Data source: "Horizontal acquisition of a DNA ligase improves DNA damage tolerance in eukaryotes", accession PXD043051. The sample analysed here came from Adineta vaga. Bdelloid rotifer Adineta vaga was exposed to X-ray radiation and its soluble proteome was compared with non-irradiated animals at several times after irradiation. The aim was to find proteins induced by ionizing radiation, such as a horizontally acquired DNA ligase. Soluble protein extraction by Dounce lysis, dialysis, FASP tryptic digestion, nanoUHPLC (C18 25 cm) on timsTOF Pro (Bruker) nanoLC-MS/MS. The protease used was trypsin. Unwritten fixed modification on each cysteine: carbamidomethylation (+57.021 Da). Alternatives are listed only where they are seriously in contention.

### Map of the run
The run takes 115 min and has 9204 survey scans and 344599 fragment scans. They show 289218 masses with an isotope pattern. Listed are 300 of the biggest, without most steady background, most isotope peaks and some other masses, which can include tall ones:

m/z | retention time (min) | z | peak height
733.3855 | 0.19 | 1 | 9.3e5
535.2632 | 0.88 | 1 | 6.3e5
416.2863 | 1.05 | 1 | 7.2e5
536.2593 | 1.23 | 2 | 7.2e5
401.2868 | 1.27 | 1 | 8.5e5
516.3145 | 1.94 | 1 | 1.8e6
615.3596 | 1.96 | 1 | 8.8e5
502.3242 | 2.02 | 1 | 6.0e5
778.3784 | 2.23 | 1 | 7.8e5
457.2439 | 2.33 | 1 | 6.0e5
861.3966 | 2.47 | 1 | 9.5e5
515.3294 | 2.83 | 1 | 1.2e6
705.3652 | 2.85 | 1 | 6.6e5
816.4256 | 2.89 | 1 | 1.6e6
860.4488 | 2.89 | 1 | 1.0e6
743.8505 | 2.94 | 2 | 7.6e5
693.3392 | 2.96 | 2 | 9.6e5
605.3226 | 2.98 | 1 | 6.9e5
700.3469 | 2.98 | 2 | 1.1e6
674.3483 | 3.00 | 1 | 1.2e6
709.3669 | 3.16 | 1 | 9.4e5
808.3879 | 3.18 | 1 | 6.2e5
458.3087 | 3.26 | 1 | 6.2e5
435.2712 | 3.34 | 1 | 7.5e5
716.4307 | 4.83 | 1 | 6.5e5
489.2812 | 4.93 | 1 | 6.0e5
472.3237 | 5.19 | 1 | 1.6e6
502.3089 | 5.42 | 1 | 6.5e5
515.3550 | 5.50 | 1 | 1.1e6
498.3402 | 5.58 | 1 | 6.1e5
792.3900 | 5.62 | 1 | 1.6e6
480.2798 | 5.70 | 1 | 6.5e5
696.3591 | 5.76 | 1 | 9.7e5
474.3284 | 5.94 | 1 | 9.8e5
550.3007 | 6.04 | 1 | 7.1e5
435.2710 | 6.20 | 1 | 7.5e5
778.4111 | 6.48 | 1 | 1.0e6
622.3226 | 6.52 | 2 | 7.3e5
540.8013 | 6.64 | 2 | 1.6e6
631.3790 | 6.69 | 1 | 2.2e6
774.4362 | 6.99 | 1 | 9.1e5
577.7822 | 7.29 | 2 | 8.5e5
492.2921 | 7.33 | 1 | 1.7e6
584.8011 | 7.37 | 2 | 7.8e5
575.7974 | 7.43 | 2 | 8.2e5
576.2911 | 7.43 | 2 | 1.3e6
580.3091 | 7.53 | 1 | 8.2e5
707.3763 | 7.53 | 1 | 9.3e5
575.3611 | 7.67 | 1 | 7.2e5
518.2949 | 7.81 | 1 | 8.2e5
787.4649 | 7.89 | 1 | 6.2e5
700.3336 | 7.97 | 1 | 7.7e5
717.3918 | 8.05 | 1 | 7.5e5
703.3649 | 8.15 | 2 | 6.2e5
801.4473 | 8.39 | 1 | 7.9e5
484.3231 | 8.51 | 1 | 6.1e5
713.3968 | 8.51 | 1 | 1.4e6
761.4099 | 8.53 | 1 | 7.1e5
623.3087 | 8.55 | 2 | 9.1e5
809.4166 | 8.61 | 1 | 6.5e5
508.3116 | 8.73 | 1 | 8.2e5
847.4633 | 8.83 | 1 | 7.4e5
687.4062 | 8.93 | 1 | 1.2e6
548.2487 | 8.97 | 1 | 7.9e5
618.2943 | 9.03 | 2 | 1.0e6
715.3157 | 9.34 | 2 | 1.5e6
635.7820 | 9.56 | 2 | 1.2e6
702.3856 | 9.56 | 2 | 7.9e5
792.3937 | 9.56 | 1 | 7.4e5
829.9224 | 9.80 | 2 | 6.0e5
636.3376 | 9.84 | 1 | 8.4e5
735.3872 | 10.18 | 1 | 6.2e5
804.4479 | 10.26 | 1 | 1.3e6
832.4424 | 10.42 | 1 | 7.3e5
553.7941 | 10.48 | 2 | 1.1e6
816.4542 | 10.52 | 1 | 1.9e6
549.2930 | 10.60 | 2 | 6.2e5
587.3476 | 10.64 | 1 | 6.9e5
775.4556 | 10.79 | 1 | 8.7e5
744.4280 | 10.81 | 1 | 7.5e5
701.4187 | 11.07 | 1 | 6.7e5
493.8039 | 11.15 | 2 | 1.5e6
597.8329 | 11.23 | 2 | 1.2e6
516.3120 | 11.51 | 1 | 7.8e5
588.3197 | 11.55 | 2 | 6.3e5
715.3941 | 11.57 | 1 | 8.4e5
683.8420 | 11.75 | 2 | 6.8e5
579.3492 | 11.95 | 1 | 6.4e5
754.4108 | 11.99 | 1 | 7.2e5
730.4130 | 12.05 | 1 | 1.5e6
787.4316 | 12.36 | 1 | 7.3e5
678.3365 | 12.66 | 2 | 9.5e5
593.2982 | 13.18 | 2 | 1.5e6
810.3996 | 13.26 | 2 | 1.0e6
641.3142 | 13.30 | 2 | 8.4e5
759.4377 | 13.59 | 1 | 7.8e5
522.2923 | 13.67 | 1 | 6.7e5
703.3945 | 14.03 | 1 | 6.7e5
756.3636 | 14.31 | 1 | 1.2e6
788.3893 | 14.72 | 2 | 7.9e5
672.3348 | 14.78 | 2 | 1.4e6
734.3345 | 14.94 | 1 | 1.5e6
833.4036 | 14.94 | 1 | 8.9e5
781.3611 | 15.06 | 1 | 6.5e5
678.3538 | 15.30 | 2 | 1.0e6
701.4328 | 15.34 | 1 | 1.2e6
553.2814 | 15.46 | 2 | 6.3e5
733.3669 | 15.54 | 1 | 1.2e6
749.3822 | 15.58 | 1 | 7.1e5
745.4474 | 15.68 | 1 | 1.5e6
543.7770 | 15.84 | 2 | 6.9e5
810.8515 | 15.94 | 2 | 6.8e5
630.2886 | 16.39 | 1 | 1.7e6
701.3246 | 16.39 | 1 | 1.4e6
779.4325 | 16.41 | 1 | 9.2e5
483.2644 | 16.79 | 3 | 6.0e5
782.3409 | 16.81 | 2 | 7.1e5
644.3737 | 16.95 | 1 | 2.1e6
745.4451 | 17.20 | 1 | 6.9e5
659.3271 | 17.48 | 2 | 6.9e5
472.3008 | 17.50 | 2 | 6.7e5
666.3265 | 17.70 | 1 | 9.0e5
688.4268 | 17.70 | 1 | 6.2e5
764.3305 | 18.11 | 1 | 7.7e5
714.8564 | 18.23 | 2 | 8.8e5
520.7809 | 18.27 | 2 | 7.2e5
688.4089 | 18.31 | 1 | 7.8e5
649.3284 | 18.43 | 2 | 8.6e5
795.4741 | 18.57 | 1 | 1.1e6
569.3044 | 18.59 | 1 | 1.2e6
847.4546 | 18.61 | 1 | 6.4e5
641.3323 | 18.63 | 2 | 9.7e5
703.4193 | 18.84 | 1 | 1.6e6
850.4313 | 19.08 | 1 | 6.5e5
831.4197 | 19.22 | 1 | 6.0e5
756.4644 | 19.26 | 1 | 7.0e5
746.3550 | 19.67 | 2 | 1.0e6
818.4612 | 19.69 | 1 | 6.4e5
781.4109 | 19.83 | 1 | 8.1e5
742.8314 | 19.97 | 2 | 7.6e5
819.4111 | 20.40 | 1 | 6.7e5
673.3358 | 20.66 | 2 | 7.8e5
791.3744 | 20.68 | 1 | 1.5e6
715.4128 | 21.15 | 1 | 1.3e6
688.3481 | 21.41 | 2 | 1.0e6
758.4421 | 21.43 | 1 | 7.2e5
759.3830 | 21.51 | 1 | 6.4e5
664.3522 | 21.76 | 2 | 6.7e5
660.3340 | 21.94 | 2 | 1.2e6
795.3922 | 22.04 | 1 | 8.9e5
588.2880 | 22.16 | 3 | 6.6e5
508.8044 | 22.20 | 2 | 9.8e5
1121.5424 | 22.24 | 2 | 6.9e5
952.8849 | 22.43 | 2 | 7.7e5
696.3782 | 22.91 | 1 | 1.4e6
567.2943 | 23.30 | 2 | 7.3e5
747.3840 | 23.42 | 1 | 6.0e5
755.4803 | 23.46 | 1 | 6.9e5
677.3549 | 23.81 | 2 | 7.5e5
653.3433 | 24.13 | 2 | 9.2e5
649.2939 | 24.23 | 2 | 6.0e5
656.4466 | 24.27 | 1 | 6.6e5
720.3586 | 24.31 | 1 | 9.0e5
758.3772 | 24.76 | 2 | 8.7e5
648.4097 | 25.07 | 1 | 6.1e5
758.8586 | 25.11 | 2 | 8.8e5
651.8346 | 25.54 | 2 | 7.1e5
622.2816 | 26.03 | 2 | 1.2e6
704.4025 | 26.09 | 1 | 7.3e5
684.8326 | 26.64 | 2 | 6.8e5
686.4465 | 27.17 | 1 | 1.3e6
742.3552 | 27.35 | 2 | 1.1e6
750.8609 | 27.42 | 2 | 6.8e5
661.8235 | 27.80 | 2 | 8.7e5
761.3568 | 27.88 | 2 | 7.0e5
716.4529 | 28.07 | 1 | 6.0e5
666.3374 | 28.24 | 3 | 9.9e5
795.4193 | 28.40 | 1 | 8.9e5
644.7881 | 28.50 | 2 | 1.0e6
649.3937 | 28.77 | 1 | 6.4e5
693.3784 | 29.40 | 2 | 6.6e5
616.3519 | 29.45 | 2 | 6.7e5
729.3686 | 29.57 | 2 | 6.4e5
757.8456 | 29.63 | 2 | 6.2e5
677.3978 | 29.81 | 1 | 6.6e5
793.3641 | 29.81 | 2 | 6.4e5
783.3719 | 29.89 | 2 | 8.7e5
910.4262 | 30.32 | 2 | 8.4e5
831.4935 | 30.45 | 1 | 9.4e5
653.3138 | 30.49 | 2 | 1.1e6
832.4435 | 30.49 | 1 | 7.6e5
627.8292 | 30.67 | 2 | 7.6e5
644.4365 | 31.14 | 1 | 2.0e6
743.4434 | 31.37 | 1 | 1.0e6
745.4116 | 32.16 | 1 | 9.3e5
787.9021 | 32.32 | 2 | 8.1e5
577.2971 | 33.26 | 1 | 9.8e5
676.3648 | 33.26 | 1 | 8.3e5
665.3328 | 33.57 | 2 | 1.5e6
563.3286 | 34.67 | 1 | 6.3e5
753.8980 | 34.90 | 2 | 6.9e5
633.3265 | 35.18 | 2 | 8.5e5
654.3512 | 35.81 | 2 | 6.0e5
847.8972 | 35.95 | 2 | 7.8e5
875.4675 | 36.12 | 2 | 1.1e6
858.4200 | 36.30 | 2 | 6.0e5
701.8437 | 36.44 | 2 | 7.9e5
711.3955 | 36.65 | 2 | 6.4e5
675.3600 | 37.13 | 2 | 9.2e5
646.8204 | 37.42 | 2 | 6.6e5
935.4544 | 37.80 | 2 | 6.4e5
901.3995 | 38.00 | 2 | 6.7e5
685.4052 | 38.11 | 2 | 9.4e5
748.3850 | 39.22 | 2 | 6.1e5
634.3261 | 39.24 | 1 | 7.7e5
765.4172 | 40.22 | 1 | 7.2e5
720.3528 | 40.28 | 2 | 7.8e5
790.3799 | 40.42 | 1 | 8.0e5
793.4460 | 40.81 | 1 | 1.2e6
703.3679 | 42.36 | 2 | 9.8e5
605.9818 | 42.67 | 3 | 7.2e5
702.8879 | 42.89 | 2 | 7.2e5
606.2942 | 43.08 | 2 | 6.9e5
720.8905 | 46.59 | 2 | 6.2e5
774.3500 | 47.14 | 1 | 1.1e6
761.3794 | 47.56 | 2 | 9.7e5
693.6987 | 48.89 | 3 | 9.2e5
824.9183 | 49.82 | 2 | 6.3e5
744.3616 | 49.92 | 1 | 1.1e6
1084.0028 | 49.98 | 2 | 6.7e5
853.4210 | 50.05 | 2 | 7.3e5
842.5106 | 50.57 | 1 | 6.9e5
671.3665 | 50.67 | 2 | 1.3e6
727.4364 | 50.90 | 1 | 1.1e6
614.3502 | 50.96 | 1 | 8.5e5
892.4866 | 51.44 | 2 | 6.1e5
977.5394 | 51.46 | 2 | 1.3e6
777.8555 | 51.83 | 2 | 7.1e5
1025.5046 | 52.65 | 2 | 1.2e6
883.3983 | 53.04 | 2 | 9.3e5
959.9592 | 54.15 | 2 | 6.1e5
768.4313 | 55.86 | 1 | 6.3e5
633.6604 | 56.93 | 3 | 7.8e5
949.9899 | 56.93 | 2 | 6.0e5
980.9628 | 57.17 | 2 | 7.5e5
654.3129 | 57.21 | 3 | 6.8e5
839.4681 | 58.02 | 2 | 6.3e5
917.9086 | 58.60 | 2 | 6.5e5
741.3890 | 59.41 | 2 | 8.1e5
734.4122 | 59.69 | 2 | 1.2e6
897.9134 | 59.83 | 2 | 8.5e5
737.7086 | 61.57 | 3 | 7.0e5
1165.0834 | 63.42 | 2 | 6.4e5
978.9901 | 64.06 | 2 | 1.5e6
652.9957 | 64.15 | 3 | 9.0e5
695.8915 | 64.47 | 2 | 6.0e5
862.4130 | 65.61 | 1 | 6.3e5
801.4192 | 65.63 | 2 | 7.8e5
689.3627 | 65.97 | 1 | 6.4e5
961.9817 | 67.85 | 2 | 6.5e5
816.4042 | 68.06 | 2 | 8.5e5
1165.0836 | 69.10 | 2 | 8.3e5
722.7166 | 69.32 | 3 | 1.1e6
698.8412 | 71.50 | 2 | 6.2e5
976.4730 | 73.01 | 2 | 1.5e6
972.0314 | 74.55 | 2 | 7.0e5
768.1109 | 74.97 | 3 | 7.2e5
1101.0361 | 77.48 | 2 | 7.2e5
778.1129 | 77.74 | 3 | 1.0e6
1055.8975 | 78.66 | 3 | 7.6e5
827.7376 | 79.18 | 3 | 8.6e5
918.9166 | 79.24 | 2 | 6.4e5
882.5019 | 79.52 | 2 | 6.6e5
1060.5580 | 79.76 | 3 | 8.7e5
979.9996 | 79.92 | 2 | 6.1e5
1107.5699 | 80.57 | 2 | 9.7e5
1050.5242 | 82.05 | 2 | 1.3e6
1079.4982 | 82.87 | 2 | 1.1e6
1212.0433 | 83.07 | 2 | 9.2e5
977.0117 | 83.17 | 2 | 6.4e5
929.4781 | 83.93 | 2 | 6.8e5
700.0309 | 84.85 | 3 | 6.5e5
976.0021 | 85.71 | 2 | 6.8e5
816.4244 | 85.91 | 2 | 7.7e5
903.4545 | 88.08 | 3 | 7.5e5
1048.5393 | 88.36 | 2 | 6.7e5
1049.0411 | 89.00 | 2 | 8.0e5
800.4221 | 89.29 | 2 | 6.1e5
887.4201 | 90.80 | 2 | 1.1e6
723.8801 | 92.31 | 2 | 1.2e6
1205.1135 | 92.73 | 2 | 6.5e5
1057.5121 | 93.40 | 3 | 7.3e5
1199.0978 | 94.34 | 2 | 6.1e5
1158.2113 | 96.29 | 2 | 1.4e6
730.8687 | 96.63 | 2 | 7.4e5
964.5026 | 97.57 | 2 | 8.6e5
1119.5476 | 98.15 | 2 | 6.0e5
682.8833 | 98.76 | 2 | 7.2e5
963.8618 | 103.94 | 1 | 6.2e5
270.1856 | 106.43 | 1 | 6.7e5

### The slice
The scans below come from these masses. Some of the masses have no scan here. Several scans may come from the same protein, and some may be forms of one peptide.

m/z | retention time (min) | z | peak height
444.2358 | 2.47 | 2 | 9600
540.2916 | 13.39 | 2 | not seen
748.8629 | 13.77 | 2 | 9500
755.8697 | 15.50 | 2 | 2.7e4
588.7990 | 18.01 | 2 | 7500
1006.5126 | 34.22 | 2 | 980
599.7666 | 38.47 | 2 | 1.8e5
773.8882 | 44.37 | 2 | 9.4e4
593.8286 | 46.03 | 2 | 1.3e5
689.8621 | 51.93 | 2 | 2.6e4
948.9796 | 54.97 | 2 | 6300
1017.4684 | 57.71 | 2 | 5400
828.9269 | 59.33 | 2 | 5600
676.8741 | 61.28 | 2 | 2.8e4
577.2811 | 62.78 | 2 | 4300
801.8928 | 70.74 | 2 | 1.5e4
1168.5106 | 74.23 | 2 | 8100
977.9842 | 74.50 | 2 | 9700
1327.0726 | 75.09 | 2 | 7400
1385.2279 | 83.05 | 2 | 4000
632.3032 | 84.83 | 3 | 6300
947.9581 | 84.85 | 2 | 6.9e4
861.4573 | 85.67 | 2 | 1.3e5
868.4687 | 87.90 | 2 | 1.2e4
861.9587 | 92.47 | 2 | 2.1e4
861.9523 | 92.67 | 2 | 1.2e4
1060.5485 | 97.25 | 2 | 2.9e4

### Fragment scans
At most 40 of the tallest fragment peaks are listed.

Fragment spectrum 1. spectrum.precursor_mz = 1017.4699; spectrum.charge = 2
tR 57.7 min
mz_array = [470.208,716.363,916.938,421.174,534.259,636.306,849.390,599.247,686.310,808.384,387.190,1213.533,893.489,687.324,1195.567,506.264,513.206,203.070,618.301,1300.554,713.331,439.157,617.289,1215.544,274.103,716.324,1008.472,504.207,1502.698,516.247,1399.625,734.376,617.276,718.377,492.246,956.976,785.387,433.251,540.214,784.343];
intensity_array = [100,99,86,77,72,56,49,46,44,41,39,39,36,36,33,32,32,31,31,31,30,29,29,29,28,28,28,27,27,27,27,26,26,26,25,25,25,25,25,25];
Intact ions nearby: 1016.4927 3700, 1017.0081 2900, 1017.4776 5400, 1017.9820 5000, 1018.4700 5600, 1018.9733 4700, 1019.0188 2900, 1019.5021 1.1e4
Match: SDAFLTVSSNYHLECYK (0.99)
Assignments:
m/z 203.07: b2
m/z 274.10: b3
m/z 421.17: b4
m/z 470.21: y3
m/z 506.26: a5
m/z 516.25: b5-H2O
m/z 534.26: b5
m/z 599.25: y4
m/z 617.29: b6-H2O
m/z 716.36: b7-H2O
m/z 734.38: b7
m/z 849.39: y6
m/z 1008.47: precursor-H2O++
m/z 1213.53: y9
m/z 1300.55: y10
m/z 1399.63: y11

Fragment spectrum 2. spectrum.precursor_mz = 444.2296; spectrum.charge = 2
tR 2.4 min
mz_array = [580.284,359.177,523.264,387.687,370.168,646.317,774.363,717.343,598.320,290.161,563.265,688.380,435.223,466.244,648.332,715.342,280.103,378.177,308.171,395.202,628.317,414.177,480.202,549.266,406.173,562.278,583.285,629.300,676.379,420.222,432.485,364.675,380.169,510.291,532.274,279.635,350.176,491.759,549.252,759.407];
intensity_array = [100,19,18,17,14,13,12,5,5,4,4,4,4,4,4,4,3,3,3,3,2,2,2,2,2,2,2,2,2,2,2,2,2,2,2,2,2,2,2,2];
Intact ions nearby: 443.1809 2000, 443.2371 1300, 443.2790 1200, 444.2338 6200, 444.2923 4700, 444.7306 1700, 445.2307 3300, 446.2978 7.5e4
Match: IGHGGAYGR (0.99)
Assignments:
m/z 290.16: b3-H2O
m/z 308.17: b3
m/z 359.18: y7++
m/z 378.18: y3-NH3
m/z 387.69: y8++
m/z 395.20: y3
m/z 435.22: precursor-H2O++
m/z 466.24: y4
m/z 523.26: y5
m/z 563.27: y6-NH3
m/z 580.28: y6
m/z 717.34: y7
m/z 774.36: y8

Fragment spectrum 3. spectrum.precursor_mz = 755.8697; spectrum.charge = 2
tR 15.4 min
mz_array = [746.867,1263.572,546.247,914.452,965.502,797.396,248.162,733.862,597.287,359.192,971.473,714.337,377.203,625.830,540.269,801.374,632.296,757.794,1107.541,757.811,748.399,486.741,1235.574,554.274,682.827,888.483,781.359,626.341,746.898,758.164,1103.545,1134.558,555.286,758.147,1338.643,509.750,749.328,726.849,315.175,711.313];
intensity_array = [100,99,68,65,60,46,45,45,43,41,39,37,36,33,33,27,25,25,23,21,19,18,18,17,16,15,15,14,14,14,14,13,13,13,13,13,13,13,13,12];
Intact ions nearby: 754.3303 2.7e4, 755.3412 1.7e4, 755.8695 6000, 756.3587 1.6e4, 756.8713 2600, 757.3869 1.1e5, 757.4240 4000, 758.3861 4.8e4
Match: unassigned

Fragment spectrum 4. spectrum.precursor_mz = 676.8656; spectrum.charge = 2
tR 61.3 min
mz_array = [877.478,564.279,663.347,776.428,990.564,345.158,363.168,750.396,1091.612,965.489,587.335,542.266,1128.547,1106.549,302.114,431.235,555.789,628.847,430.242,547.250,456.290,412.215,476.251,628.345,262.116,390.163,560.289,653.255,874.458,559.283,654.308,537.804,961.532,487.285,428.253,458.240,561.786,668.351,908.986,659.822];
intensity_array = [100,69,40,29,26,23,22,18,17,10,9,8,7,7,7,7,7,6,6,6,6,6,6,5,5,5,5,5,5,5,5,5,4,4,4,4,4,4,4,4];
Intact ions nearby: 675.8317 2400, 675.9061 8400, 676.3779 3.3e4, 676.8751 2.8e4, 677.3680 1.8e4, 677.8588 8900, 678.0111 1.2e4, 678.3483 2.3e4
Match: FNTITIVPYER (0.99)
Assignments:
m/z 262.12: b2
m/z 345.16: b3-H2O
m/z 363.17: b3
m/z 430.24: y7-H2O++
m/z 458.24: b4-H2O
m/z 476.25: b4
m/z 547.25: y4-NH3
m/z 559.28: b5-H2O
m/z 564.28: y4
m/z 663.35: y5
m/z 668.35: precursor-NH3++
m/z 776.43: y6
m/z 877.48: y7
m/z 990.56: y8
m/z 1091.61: y9

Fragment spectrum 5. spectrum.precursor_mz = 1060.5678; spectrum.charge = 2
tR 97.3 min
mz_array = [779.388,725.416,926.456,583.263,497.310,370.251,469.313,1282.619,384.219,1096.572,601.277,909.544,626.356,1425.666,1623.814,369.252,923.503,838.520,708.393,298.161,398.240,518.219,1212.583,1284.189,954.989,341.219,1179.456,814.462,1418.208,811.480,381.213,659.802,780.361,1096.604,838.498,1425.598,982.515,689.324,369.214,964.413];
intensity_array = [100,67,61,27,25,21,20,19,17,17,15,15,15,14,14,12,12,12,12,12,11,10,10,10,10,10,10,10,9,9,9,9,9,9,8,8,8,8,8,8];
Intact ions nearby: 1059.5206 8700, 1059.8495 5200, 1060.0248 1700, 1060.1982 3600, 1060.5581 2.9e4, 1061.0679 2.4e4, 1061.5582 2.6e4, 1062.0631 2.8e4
Match: VLQGVLDLAE[+14.0157]AVFPTGTYGR (0.30)
Assignments:
m/z 341.22: b3
m/z 381.21: b4-NH3
m/z 398.24: b4
m/z 469.31: a5
m/z 497.31: b5
m/z 708.39: b7-NH3
m/z 725.42: b7
m/z 838.50: b8
m/z 909.54: b9
m/z 1282.62: y12
m/z 1623.81: y15

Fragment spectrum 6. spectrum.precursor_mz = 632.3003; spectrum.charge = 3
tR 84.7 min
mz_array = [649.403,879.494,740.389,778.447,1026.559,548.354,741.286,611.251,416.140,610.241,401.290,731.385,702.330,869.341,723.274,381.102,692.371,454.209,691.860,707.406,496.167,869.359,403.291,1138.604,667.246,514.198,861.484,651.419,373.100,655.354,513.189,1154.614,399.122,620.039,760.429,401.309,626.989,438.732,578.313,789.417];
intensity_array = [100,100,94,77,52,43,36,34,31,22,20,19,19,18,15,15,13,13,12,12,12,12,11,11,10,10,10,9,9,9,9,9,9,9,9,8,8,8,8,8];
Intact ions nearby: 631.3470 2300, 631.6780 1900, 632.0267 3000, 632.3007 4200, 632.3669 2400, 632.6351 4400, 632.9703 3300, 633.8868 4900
Match: ADNDPPMQFTETFLLR (0.90)
Assignments:
m/z 399.12: b4-NH3
m/z 401.29: y3
m/z 416.14: b4
m/z 454.21: int(PPMQ)
m/z 496.17: b5-NH3
m/z 513.19: b5
m/z 548.35: y4
m/z 610.24: b6
m/z 649.40: y5
m/z 691.86: y11++
m/z 702.33: int(PPMQFT)
m/z 723.27: b7-H2O
m/z 731.39: y12-H2O++
m/z 740.39: y12++
m/z 741.29: b7
m/z 760.43: y6-H2O
m/z 778.45: y6
m/z 861.48: y7-H2O
m/z 869.34: b8
m/z 879.49: y7
m/z 1026.56: y8
m/z 1154.61: y9

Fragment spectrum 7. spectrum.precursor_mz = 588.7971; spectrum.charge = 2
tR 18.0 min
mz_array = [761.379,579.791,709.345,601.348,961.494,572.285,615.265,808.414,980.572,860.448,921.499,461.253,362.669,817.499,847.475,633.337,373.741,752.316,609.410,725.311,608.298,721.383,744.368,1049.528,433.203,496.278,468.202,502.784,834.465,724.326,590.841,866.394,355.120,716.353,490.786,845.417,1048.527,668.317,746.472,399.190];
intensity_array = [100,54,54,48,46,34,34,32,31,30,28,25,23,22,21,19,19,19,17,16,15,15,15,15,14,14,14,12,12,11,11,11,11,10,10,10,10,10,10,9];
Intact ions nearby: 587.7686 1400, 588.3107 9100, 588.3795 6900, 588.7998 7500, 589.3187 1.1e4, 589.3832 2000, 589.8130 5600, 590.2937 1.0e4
Match: QSTVCGHLFK (0.99)
Assignments:
m/z 355.12: int(CGH)
m/z 399.19: b4-NH3
m/z 433.20: b8-H2O++
m/z 468.20: int(CGHL)
m/z 579.79: precursor-H2O++
m/z 601.35: y5
m/z 752.32: b7-H2O
m/z 761.38: y6
m/z 860.45: y7
m/z 961.49: y8
m/z 1048.53: y9

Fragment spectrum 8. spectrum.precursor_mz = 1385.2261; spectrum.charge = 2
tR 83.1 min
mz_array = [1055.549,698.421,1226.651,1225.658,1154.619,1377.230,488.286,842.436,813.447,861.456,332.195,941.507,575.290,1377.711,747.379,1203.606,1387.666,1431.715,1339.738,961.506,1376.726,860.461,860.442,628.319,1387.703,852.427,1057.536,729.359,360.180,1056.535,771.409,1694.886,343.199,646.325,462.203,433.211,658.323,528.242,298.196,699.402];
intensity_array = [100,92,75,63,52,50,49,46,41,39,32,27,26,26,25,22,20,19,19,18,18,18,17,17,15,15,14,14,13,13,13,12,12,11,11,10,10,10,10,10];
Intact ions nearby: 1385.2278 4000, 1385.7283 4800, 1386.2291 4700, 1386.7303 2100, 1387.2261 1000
Match: MSAATLATLTNPEVISVN[+0.9840]QDPLGIQGK (0.60); MSAATLATLTNPEVISVNQ[+0.9840]DPLGIQGK (0.15); MSAATLATLTNPEVISVNQDPLGIQGK at M+1 (0.15)
The extra dalton could be deamidation or an isotope peak.
Assignments (first sequence):
m/z 332.20: y3
m/z 462.20: b5
m/z 575.29: b6
m/z 628.32: b7-H2O
m/z 646.33: b7
m/z 729.36: b8-H2O
m/z 747.38: b8
m/z 842.44: b9-H2O
m/z 860.46: b9
m/z 961.51: b10
m/z 1057.54: b11-H2O
m/z 1154.62: y22++
m/z 1376.73: precursor-NH3++
m/z 1377.23: precursor-NH3++ M+1
m/z 1694.89: y16

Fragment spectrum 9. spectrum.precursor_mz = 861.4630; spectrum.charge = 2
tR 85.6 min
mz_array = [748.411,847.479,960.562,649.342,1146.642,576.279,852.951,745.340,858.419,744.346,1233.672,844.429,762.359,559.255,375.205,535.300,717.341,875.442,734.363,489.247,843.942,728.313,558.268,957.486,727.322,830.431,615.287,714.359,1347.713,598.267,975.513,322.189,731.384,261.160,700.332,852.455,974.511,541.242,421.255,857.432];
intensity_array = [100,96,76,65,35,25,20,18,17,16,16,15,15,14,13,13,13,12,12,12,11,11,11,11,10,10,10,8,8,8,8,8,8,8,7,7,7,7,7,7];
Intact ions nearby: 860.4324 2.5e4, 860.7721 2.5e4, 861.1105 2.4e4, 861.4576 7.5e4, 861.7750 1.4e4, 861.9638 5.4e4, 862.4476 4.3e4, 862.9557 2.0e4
Match: FINNSWLVVNNVFR (0.99)
Assignments:
m/z 261.16: b2
m/z 322.19: y2
m/z 375.21: b3
m/z 421.26: y3
m/z 489.25: b4
m/z 535.30: y4
m/z 558.27: b5-H2O
m/z 559.26: b5-NH3
m/z 576.28: b5
m/z 649.34: y5
m/z 731.38: y12++
m/z 734.36: a6
m/z 744.35: b6-H2O
m/z 748.41: y6
m/z 762.36: b6
m/z 847.48: y7
m/z 852.46: precursor-H2O++
m/z 852.95: precursor-NH3++
m/z 857.43: b7-H2O
m/z 858.42: b7-NH3
m/z 875.44: b7
m/z 957.49: b8-NH3
m/z 960.56: y8
m/z 974.51: b8
m/z 975.51: b8 M+1
m/z 1146.64: y9
m/z 1233.67: y10
m/z 1347.71: y11

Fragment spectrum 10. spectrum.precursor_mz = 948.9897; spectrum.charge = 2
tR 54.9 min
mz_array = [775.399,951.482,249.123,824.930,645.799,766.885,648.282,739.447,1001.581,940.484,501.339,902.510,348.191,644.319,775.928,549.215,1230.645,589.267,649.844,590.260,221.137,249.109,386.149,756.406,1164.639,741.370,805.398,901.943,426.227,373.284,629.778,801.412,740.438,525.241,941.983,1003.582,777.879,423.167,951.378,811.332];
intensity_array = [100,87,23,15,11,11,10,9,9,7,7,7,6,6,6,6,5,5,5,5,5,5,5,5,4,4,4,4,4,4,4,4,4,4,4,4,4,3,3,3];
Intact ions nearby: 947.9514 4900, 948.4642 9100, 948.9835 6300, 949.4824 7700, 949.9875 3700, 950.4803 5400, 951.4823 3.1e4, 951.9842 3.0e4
Match: TFVPQCYVYHTQLIK (0.99)
Assignments:
m/z 249.12: b2
m/z 348.19: b3
m/z 373.28: y3
m/z 386.15: int(PQC)
m/z 423.17: int(CYV)
m/z 501.34: y4
m/z 549.22: int(PQCY)
m/z 648.28: int(PQCYV)
m/z 739.45: y6
m/z 766.89: y12-NH3++
m/z 775.40: y12++
m/z 824.93: y13++
m/z 902.51: y7
m/z 940.48: precursor-NH3++
m/z 1001.58: y8
m/z 1164.64: y9

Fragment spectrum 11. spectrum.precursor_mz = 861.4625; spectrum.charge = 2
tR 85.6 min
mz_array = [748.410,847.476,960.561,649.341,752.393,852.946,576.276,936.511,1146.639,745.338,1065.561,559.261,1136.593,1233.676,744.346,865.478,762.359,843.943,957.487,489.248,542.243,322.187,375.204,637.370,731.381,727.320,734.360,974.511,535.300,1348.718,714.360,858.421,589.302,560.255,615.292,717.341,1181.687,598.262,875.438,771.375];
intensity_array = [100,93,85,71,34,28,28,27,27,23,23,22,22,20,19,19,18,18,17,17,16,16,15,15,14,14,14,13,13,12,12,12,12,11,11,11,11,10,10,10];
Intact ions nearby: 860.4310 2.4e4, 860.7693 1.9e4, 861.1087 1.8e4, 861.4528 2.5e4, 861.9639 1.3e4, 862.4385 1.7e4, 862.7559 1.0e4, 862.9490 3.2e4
Same precursor as scan 9 and at about the same time. Shared peaks include that scan's y4, y5, y6, y7, y8, y9, y10 and y12++.
Match: FINNSWLVVNNVFR (0.99)
Assignments:
m/z 322.19: y2
m/z 375.20: b3
m/z 489.25: b4
m/z 535.30: y4
m/z 576.28: b5
m/z 649.34: y5
m/z 731.38: y12++
m/z 734.36: a6
m/z 744.35: b6-H2O
m/z 745.34: b6-NH3
m/z 748.41: y6
m/z 762.36: b6
m/z 847.48: y7
m/z 852.95: precursor-NH3++
m/z 858.42: b7-NH3
m/z 875.44: b7
m/z 957.49: b8-NH3
m/z 960.56: y8
m/z 974.51: b8
m/z 1146.64: y9
m/z 1233.68: y10

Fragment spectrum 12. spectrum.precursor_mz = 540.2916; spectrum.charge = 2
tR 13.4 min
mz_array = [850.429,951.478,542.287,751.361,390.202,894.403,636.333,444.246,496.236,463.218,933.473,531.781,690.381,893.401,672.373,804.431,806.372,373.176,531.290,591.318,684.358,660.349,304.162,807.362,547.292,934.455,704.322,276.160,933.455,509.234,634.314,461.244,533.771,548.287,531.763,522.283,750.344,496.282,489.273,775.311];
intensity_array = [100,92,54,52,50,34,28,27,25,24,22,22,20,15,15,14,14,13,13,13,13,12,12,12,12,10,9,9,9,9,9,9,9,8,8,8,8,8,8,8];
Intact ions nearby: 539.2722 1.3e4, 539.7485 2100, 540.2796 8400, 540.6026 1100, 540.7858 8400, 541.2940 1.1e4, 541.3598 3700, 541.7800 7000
Match: KTVDFVNEK (0.99)
Assignments:
m/z 276.16: y2
m/z 373.18: y3-NH3
m/z 390.20: y3
m/z 444.25: b4
m/z 461.24: int(VDFV)
m/z 463.22: int(TVDF)
m/z 489.27: y4
m/z 531.29: precursor-H2O++
m/z 531.78: precursor-NH3++
m/z 591.32: b5
m/z 636.33: y5
m/z 672.37: b6-H2O
m/z 690.38: b6
m/z 751.36: y6
m/z 804.43: b7
m/z 850.43: y7
m/z 933.47: b8
m/z 934.46: y8-NH3
m/z 951.48: y8

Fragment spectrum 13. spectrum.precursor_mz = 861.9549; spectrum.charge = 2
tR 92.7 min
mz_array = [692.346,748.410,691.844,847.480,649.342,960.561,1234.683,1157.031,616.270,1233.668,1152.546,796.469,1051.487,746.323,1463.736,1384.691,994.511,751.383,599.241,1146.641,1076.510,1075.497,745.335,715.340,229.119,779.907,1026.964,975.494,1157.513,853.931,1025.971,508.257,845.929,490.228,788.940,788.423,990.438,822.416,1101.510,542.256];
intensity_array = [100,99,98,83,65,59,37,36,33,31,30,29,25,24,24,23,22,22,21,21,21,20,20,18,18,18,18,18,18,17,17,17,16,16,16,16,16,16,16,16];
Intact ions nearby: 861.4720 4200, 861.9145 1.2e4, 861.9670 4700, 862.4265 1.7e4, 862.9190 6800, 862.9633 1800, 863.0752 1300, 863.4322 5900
Compared with scan 9, this peptide measures about 0.98 Da heavier. The peaks in common include that scan's y5, y6, y7, y8, y9 and y10. Moved by the same mass: that scan's b4 to 490.23, b8 to 975.49.
Match: FINN[+0.9840]SWLVVNNVFR (0.55); FIN[+0.9840]NSWLVVNNVFR (0.45)
Localization is not certain.
Assignments (first sequence):
m/z 490.23: b4
m/z 649.34: y5
m/z 745.34: b6-H2O
m/z 746.32: b6-NH3
m/z 748.41: y6
m/z 779.91: y13-NH3++
m/z 788.42: y13++
m/z 847.48: y7
m/z 960.56: y8
m/z 975.49: b8
m/z 1146.64: y9
m/z 1233.67: y10
m/z 1384.69: b12-NH3

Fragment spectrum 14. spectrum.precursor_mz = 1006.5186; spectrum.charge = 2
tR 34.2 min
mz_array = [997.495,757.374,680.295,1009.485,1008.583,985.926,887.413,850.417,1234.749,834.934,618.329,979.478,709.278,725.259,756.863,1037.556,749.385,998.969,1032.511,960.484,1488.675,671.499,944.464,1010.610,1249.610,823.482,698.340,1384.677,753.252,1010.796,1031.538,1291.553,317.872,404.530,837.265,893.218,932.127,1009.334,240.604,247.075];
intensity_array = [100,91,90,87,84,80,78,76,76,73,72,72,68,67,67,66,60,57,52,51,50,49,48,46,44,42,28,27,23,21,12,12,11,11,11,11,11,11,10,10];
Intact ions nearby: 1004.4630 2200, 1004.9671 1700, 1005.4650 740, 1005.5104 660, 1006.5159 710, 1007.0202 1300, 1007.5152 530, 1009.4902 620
Match: unidentified

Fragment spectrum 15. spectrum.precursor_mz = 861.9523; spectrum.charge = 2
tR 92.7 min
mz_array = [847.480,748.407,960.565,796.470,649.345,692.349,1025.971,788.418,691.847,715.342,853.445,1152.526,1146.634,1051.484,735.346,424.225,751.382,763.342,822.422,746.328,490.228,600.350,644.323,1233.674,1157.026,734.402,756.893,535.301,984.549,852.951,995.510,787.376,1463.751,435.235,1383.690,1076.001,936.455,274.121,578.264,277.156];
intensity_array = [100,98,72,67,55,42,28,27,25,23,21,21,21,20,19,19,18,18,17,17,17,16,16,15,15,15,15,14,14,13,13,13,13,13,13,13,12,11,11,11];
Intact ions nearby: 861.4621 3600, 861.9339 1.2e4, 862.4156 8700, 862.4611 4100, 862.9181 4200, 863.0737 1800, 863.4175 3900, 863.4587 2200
Against scan 9, this peptide measures about 0.98 Da heavier. Shared peaks include that scan's y4, y5, y6, y7, y8, y9 and y10. Moved by the same mass: scan 9's b4 to 490.23, b6 to 763.34.
Match: FINN[+0.9840]SWLVVNNVFR (0.65); FIN[+0.9840]NSWLVVNNVFR (0.30)
Localization is not certain.
Assignments (first sequence):
m/z 274.12: int(SW)
m/z 490.23: b4
m/z 535.30: y4
m/z 649.35: y5
m/z 735.35: a6
m/z 748.41: y6
m/z 763.34: b6
m/z 788.42: y13++
m/z 847.48: y7
m/z 852.95: precursor-H2O++
m/z 853.45: precursor-NH3++
m/z 960.57: y8
m/z 1146.63: y9
m/z 1233.67: y10
m/z 1383.69: b12-H2O

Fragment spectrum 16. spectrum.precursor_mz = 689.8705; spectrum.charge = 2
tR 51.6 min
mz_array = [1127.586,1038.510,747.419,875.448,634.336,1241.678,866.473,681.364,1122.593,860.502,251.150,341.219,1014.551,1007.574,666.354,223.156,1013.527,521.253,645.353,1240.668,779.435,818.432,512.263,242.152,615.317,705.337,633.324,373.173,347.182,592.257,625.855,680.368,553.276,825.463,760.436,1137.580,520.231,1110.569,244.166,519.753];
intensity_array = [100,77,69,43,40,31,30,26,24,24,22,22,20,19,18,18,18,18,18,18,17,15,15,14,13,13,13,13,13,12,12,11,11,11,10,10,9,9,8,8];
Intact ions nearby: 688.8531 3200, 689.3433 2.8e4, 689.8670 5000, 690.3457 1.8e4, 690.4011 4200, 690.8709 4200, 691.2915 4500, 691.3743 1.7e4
Match: VAAVYGLLNDSEK (0.99)
Assignments:
m/z 242.15: b3
m/z 341.22: b4
m/z 519.75: y9++
m/z 592.26: y5
m/z 705.34: y6
m/z 818.43: y7
m/z 875.45: y8
m/z 1038.51: y9
m/z 1137.58: y10
Probably mixed in: EKDFIILSCVR (2+, m/z 690.37): b3 373.17, y4 521.25, b5 633.32, y5 634.34, y6 747.42, y7 860.50, y8 1007.57, y9 1122.59

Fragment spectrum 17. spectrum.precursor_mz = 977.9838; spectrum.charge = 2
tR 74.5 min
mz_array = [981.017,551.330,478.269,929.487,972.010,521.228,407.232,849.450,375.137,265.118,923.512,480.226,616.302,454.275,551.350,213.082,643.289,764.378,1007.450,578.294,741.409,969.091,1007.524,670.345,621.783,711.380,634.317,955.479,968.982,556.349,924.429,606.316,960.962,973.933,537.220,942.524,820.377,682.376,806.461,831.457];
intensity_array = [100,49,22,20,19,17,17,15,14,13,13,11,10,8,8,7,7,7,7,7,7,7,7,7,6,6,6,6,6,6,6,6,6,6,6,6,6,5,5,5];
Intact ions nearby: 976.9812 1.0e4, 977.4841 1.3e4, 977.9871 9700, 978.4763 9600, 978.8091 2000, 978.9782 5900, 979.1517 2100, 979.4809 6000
Match: EYIDLMNQVSQGVAPYK (0.90)
Assignments:
m/z 265.12: a2
m/z 407.23: y3
m/z 478.27: y4
m/z 521.23: b4
m/z 606.32: a5
m/z 616.30: b5-H2O
m/z 634.32: b5
m/z 849.45: y8
m/z 968.98: precursor-H2O++
m/z 1007.45: b8

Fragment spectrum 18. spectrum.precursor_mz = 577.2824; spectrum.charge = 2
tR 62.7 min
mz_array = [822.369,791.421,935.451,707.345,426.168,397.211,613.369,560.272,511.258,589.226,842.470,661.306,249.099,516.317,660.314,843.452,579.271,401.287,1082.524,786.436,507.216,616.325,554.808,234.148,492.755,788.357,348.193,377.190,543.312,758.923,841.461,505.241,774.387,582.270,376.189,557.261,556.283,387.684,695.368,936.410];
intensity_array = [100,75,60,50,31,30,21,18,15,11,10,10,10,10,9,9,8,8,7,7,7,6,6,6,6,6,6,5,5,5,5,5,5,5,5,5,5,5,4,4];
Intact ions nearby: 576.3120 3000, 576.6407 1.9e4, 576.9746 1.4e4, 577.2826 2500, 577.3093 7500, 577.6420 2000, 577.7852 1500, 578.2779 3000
Match: AFIDFYYSK (0.99)
Assignments:
m/z 234.15: y2
m/z 376.19: int(FID)
m/z 397.21: y3
m/z 426.17: int(DFY)
m/z 560.27: y4
m/z 707.35: y5
m/z 822.37: y6
m/z 935.45: y7
m/z 1082.52: y8

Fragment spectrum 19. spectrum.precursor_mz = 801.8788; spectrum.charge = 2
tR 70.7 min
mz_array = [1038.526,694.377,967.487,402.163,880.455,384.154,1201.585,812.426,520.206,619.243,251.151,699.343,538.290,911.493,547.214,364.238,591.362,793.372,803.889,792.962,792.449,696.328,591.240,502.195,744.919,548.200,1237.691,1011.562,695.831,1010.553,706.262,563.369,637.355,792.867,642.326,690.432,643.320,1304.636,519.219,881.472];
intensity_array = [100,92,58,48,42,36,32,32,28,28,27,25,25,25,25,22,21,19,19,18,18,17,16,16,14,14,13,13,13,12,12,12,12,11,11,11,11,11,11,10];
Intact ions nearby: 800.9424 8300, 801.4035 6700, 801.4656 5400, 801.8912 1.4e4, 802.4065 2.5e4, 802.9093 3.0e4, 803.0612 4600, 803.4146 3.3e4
Match: DANTYASWGVDYLK (0.99)
Assignments:
m/z 384.15: b4-H2O
m/z 402.16: b4
m/z 538.29: y4
m/z 547.21: b5-H2O
m/z 548.20: b5-NH3
m/z 637.36: y5
m/z 694.38: y6
m/z 706.26: b7-NH3
m/z 792.87: precursor-H2O++
m/z 793.37: precursor-H2O++ M+1
m/z 880.46: y7
m/z 967.49: y8
m/z 1038.53: y9
m/z 1201.59: y10

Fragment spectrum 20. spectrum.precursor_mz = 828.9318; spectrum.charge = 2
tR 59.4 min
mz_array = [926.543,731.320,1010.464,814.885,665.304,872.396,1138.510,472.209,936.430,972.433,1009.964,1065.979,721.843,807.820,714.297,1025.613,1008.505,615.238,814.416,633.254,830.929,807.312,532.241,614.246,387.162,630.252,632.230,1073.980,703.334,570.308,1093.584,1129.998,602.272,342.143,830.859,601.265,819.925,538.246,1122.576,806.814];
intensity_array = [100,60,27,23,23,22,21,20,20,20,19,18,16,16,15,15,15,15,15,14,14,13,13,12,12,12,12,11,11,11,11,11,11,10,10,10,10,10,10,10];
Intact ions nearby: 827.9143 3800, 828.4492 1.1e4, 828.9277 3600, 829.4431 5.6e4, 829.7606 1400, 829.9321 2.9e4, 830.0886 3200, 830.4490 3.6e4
Match: SDVESNVPTLNLNVR (0.60)
Assignments:
m/z 614.25: b6-H2O
m/z 714.30: b7-NH3
m/z 731.32: b7
m/z 819.93: precursor-H2O++
m/z 926.54: y8
m/z 1025.61: y9

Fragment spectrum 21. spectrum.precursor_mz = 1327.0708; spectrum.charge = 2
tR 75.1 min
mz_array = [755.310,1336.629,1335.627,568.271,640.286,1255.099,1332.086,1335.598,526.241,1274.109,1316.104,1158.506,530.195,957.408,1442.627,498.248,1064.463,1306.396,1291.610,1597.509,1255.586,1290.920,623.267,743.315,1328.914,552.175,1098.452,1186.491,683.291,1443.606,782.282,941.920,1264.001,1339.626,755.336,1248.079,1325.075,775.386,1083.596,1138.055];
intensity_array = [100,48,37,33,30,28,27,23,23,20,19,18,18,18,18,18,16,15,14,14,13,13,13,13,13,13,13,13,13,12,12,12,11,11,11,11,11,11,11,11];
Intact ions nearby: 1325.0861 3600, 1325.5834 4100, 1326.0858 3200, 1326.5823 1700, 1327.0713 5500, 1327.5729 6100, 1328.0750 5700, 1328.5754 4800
Match: AGPGGWNDPDMLEIGNGGMTDTEYR (0.90)
Assignments:
m/z 498.25: a6
m/z 526.24: b6
m/z 568.27: y4
m/z 623.27: b7-NH3
m/z 640.29: b7
m/z 683.29: y5
m/z 755.31: b8
m/z 1064.46: y19++
m/z 1098.45: b11
m/z 1442.63: y13

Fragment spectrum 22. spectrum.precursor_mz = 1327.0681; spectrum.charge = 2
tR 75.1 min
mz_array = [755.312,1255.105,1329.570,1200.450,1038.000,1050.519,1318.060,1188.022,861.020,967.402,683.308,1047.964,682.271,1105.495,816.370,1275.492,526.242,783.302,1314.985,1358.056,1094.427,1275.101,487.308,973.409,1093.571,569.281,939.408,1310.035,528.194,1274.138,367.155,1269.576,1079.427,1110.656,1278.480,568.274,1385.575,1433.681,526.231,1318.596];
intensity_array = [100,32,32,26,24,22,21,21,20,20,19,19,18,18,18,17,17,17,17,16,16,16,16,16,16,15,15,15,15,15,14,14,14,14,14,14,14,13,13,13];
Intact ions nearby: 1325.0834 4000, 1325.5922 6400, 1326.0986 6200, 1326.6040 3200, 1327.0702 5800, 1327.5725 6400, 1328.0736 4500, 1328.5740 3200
The same precursor as scan 21 and at about the same time. Recurring here: that scan's b6, b8, y4 and y5.
Match: AGPGGWNDPDMLEIGNGGMTDTEYR (0.60)
Assignments:
m/z 526.24: b6
m/z 568.27: y4
m/z 683.31: y5
m/z 755.31: b8
m/z 1318.06: precursor-H2O++

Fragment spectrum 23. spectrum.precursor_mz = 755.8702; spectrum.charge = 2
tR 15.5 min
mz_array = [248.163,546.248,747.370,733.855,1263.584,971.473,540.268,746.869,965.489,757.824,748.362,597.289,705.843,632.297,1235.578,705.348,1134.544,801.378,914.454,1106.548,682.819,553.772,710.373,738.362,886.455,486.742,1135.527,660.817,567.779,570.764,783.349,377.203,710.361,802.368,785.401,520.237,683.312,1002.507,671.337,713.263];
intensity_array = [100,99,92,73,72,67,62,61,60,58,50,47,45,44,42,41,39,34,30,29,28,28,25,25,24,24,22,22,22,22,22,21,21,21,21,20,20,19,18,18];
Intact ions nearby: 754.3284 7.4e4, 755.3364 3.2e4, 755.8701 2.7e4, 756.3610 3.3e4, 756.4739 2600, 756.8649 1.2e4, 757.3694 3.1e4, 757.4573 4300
Match: unknown

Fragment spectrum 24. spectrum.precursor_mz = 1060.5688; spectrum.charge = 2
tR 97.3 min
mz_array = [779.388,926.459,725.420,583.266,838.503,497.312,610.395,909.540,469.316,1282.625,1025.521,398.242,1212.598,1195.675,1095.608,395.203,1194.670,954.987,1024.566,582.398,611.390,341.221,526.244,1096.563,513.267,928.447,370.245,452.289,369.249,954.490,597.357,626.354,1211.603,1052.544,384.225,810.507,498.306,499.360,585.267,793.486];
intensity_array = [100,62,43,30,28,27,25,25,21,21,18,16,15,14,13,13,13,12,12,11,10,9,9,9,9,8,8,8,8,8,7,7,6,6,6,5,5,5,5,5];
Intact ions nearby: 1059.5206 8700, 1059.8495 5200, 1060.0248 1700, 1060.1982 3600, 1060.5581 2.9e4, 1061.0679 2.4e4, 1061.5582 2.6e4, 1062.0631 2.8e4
Match: VLQGVLDLAE[+14.0157]AVFPTGTYGR (0.35)
Assignments:
m/z 341.22: b3
m/z 370.25: a4
m/z 395.20: y3
m/z 398.24: b4
m/z 469.32: a5
m/z 497.31: b5
m/z 582.40: a6
m/z 610.40: b6
m/z 725.42: b7
m/z 810.51: a8
m/z 838.50: b8
m/z 909.54: b9
m/z 954.49: y18++
m/z 954.99: y18++ M+1
m/z 1211.60: y11
m/z 1282.63: y12

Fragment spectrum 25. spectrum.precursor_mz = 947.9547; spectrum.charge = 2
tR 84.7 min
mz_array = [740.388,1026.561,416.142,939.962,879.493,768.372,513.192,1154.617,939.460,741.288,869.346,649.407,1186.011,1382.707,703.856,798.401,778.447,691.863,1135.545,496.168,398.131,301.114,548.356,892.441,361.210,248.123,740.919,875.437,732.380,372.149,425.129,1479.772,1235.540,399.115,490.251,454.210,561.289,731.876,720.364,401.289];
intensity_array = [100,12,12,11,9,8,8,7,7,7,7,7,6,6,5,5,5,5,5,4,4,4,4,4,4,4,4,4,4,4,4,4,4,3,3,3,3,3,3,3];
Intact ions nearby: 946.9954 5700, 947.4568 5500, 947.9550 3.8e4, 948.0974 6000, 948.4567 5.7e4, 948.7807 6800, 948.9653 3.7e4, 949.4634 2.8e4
Same neutral mass as scan 6, in a different charge state and at about the same time. The peaks in common include scan 6's y4, y5, y6, y7, y8, y9, y11++ and y12++.
Match: ADNDPPMQFTETFLLR (0.99)
Assignments:
m/z 301.11: b3
m/z 398.13: b4-H2O
m/z 399.12: b4-NH3
m/z 401.29: y3
m/z 416.14: b4
m/z 454.21: int(PPMQ)
m/z 496.17: b5-NH3
m/z 513.19: b5
m/z 548.36: y4
m/z 649.41: y5
m/z 691.86: y11++
m/z 731.88: y12-NH3++
m/z 732.38: y12-NH3++ M+1
m/z 740.39: y12++
m/z 741.29: b7
m/z 778.45: y6
m/z 869.35: b8
m/z 879.49: y7
m/z 1026.56: y8
m/z 1154.62: y9
m/z 1382.71: y11
m/z 1479.77: y12

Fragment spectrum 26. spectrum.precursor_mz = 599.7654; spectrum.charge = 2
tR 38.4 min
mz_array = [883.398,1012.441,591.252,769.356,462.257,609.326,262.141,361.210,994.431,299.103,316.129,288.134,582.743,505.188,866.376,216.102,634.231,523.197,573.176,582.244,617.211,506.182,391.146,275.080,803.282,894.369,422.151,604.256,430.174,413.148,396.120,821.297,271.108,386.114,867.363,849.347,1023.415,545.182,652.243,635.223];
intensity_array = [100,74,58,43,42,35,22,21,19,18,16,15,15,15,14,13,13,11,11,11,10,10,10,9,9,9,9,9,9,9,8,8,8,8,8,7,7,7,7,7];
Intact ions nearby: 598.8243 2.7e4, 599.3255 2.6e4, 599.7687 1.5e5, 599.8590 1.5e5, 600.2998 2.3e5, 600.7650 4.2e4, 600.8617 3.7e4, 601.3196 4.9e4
Match: WENCFTVDK (0.75)
Assignments:
m/z 262.14: y2
m/z 275.08: int(NC)
m/z 288.13: a2
m/z 316.13: b2
m/z 361.21: y3
m/z 413.15: b3-NH3
m/z 422.15: int(NCF)
m/z 430.17: b3
m/z 462.26: y4
m/z 523.20: int(NCFT)
m/z 573.18: b4-NH3
m/z 591.25: precursor-NH3++
m/z 609.33: y5
m/z 769.36: y6
m/z 821.30: b6-NH3
m/z 866.38: y7-NH3
m/z 883.40: y7
m/z 994.43: y8-H2O
m/z 1012.44: y8

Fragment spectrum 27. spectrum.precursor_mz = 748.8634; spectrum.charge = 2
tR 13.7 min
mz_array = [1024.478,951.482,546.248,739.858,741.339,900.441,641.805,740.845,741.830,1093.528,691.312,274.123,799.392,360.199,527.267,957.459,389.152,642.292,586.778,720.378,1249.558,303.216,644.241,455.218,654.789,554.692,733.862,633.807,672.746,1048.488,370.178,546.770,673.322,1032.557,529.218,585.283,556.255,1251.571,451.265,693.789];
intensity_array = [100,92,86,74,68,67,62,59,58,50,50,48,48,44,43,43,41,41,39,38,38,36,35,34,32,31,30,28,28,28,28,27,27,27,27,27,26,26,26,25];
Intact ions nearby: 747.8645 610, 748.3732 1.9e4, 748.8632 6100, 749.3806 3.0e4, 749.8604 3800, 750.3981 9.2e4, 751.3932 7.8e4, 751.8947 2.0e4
Match: TCAGRPGSLGYETK (0.90)
Assignments:
m/z 529.22: b5-NH3
m/z 546.25: b5
m/z 739.86: precursor-H2O++
m/z 900.44: b9
m/z 951.48: y9
m/z 957.46: b10
m/z 1249.56: b12

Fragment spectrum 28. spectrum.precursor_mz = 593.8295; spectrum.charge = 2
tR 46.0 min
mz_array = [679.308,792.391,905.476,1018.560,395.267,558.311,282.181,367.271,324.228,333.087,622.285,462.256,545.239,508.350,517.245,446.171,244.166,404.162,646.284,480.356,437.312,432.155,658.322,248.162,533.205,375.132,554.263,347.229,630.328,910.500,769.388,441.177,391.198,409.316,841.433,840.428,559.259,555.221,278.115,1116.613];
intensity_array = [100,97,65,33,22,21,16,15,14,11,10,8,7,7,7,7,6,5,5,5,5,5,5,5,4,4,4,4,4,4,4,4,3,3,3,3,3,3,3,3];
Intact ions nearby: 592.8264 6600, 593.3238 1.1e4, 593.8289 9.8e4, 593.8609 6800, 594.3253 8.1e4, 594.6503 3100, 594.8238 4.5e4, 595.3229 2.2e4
Match: APLIIGCDVTK (0.45); APLLIGCDVTK (0.45); APLIIGCDISK (0.10)
Assignments (first sequence):
m/z 248.16: y2
m/z 282.18: b3
m/z 324.23: int(PLI)
m/z 333.09: int(GCD)
m/z 347.23: y3
m/z 367.27: a4
m/z 375.13: int(CDV)
m/z 395.27: b4
m/z 432.16: int(GCDV)
m/z 437.31: int(PLII)
m/z 446.17: int(IGCD)
m/z 462.26: y4
m/z 480.36: a5
m/z 508.35: b5
m/z 558.31: y10++
m/z 622.29: y5
m/z 679.31: y6
m/z 792.39: y7
m/z 840.43: b8
m/z 841.43: b8 M+1
m/z 905.48: y8
m/z 1018.56: y9

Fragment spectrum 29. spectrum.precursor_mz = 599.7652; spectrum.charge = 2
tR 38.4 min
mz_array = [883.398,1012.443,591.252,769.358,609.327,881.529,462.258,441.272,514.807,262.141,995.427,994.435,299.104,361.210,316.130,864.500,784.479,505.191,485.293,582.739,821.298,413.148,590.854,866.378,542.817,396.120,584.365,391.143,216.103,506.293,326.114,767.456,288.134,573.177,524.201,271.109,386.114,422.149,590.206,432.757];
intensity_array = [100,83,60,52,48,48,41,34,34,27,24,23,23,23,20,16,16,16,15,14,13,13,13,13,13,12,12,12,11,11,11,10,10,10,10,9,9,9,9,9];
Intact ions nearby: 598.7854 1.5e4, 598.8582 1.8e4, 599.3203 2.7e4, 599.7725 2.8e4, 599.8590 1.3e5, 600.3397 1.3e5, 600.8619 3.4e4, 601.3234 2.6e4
Match: WENCFTVDK (0.75)
Assignments:
m/z 262.14: y2
m/z 288.13: a2
m/z 316.13: b2
m/z 361.21: y3
m/z 413.15: b3-NH3
m/z 422.15: int(NCF)
m/z 462.26: y4
m/z 573.18: b4-NH3
m/z 590.21: b4
m/z 591.25: precursor-NH3++
m/z 609.33: y5
m/z 769.36: y6
m/z 821.30: b6-NH3
m/z 866.38: y7-NH3
m/z 883.40: y7
m/z 994.44: y8-H2O
m/z 995.43: y8-NH3
m/z 1012.44: y8

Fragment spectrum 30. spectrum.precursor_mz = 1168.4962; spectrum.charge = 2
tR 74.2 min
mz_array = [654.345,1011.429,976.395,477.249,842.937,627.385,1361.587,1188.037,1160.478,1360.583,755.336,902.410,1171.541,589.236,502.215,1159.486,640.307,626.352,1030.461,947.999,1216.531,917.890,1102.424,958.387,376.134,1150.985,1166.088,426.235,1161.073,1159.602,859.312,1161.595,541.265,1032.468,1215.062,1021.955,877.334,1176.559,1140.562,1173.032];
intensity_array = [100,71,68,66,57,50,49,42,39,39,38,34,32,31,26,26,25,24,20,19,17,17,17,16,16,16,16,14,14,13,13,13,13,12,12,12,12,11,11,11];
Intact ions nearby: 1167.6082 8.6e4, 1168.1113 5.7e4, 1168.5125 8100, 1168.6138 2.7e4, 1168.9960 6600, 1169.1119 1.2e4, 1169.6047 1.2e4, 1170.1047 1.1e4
Match: EWWSCQVGSGEQFDYGCLK (0.99)
Assignments:
m/z 477.25: y4
m/z 502.22: b3
m/z 589.24: b4
m/z 640.31: y5
m/z 755.34: y6
m/z 859.31: b6-H2O
m/z 877.33: b6
m/z 902.41: y7
m/z 917.89: y16++
m/z 958.39: b7-H2O
m/z 976.40: b7
m/z 1030.46: y8
m/z 1102.42: b9-H2O
m/z 1159.49: y9
m/z 1216.53: y10
m/z 1360.58: y12
m/z 1361.59: y12 M+1

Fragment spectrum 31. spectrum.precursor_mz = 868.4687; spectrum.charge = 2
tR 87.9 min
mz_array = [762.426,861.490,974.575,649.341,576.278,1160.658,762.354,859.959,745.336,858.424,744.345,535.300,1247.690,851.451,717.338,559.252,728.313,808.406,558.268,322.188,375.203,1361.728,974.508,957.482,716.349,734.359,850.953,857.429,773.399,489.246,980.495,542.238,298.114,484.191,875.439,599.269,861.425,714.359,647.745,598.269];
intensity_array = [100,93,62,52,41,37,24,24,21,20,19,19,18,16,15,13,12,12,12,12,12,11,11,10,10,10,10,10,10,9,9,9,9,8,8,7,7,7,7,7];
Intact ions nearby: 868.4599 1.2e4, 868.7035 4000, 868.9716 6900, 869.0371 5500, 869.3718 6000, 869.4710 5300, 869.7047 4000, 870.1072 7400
Match: FINNSWLVINNVFR (0.99)
Assignments:
m/z 322.19: y2
m/z 375.20: b3
m/z 489.25: b4
m/z 535.30: y4
m/z 558.27: b5-H2O
m/z 559.25: b5-NH3
m/z 576.28: b5
m/z 649.34: y5
m/z 734.36: a6
m/z 744.35: b6-H2O
m/z 745.34: b6-NH3
m/z 762.35: b6
m/z 762.43: y6
m/z 857.43: b7-H2O
m/z 859.96: precursor-NH3++
m/z 861.49: y7
m/z 875.44: b7
m/z 957.48: b8-NH3
m/z 974.51: b8
m/z 974.58: y8
m/z 1160.66: y9
m/z 1247.69: y10
m/z 1361.73: y11

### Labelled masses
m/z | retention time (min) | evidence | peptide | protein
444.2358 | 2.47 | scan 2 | IGHGGAYGR | RNA helicase (A0A818I4U4)
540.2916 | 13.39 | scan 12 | KTVDFVNEK | RNA helicase (A0A818I4U4)
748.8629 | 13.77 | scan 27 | TCAGRPGSLGYETK | Alpha-galactosidase (A0A814ARL5)
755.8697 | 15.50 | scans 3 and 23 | no label | -
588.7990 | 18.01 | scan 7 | QSTVCGHLFK | a variant or close relative of E3 ubiquitin-protein ligase (A0A813WRD5)
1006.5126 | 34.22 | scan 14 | no label | -
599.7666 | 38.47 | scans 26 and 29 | WENCFTVDK (uncertain) | -
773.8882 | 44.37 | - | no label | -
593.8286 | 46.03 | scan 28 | APLIIGCDVTK (I or L uncertain) | Alpha-galactosidase (A0A814ARL5)
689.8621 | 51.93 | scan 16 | VAAVYGLLNDSEK | E3 ubiquitin-protein ligase (A0A813WRD5)
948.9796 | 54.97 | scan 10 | TFVPQCYVYHTQLIK | E3 ubiquitin-protein ligase (A0A813WRD5)
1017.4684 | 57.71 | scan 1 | SDAFLTVSSNYHLECYK | Uncharacterized protein (A0A814BB69)
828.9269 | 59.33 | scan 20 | SDVESNVPTLNLNVR (uncertain) | Uncharacterized protein (A0A814BB69), if the peptide is right
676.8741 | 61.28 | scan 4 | FNTITIVPYER | Uncharacterized protein (A0A819M9X6)
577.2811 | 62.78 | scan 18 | AFIDFYYSK | a variant or close relative of Nuclear transport factor 2 (A0A814HL57)
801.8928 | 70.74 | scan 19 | DANTYASWGVDYLK | Alpha-galactosidase (A0A814ARL5)
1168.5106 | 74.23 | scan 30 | EWWSCQVGSGEQFDYGCLK | Uncharacterized protein (A0A814BB69)
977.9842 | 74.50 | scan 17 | EYIDLMNQVSQGVAPYK | E3 ubiquitin-protein ligase (A0A813WRD5)
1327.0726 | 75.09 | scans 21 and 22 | AGPGGWNDPDMLEIGNGGMTDTEYR | a variant or close relative of Alpha-galactosidase (A0A814ARL5)
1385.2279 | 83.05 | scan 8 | MSAATLATLTNPEVISVN[+0.9840]QDPLGIQGK (uncertain) | Alpha-galactosidase (A0A814ARL5)
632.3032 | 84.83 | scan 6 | ADNDPPMQFTETFLLR | Nuclear transport factor 2 (A0A814HL57)
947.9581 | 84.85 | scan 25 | ADNDPPMQFTETFLLR | Nuclear transport factor 2 (A0A814HL57)
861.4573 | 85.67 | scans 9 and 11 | FINNSWLVVNNVFR | a variant or close relative of Nuclear transport factor 2 (A0A814HL57)
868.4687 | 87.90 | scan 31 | FINNSWLVINNVFR | Nuclear transport factor 2 (A0A814HL57)
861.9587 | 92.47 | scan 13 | FINN[+0.9840]SWLVVNNVFR (site uncertain) | a variant or close relative of Nuclear transport factor 2 (A0A814HL57)
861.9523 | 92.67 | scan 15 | FINN[+0.9840]SWLVVNNVFR (site uncertain) | a variant or close relative of Nuclear transport factor 2 (A0A814HL57)
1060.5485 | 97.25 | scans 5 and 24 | VLQGVLDLAE[+14.0157]AVFPTGTYGR (only a guess) | Uncharacterized protein (A0A819M9X6), if the peptide is right

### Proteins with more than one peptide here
- Scans 1 and 30: 2 peptides of Uncharacterized protein (XAT740_LOCUS9263, A0A814BB69, Adineta ricciae). These scans cover residues 8-26 and 197-213 of its 943 residues. Scan 20 may belong here too.
- Scans 2 and 12: 2 peptides of RNA helicase (OXD698_LOCUS2312, A0A818I4U4, Adineta steineri). These scans cover residues 295-303 and 371-379 of its 417 residues.
- Scans 6, 9, 11, 13, 15, 18, 25 and 31: 4 peptides of Nuclear transport factor 2 (EDS130_LOCUS7125, A0A814HL57, Adineta ricciae) or of its close relatives.
- Scans 7, 10, 16 and 17: 4 peptides of E3 ubiquitin-protein ligase (EDS130_LOCUS7814, A0A813WRD5, Adineta ricciae) or of its close relatives.
- Scans 8, 19, 21, 27 and 28: 5 peptides of Alpha-galactosidase (XAT740_LOCUS8812, A0A814ARL5, Adineta ricciae) or of its close relatives. Scan 22 may belong here too.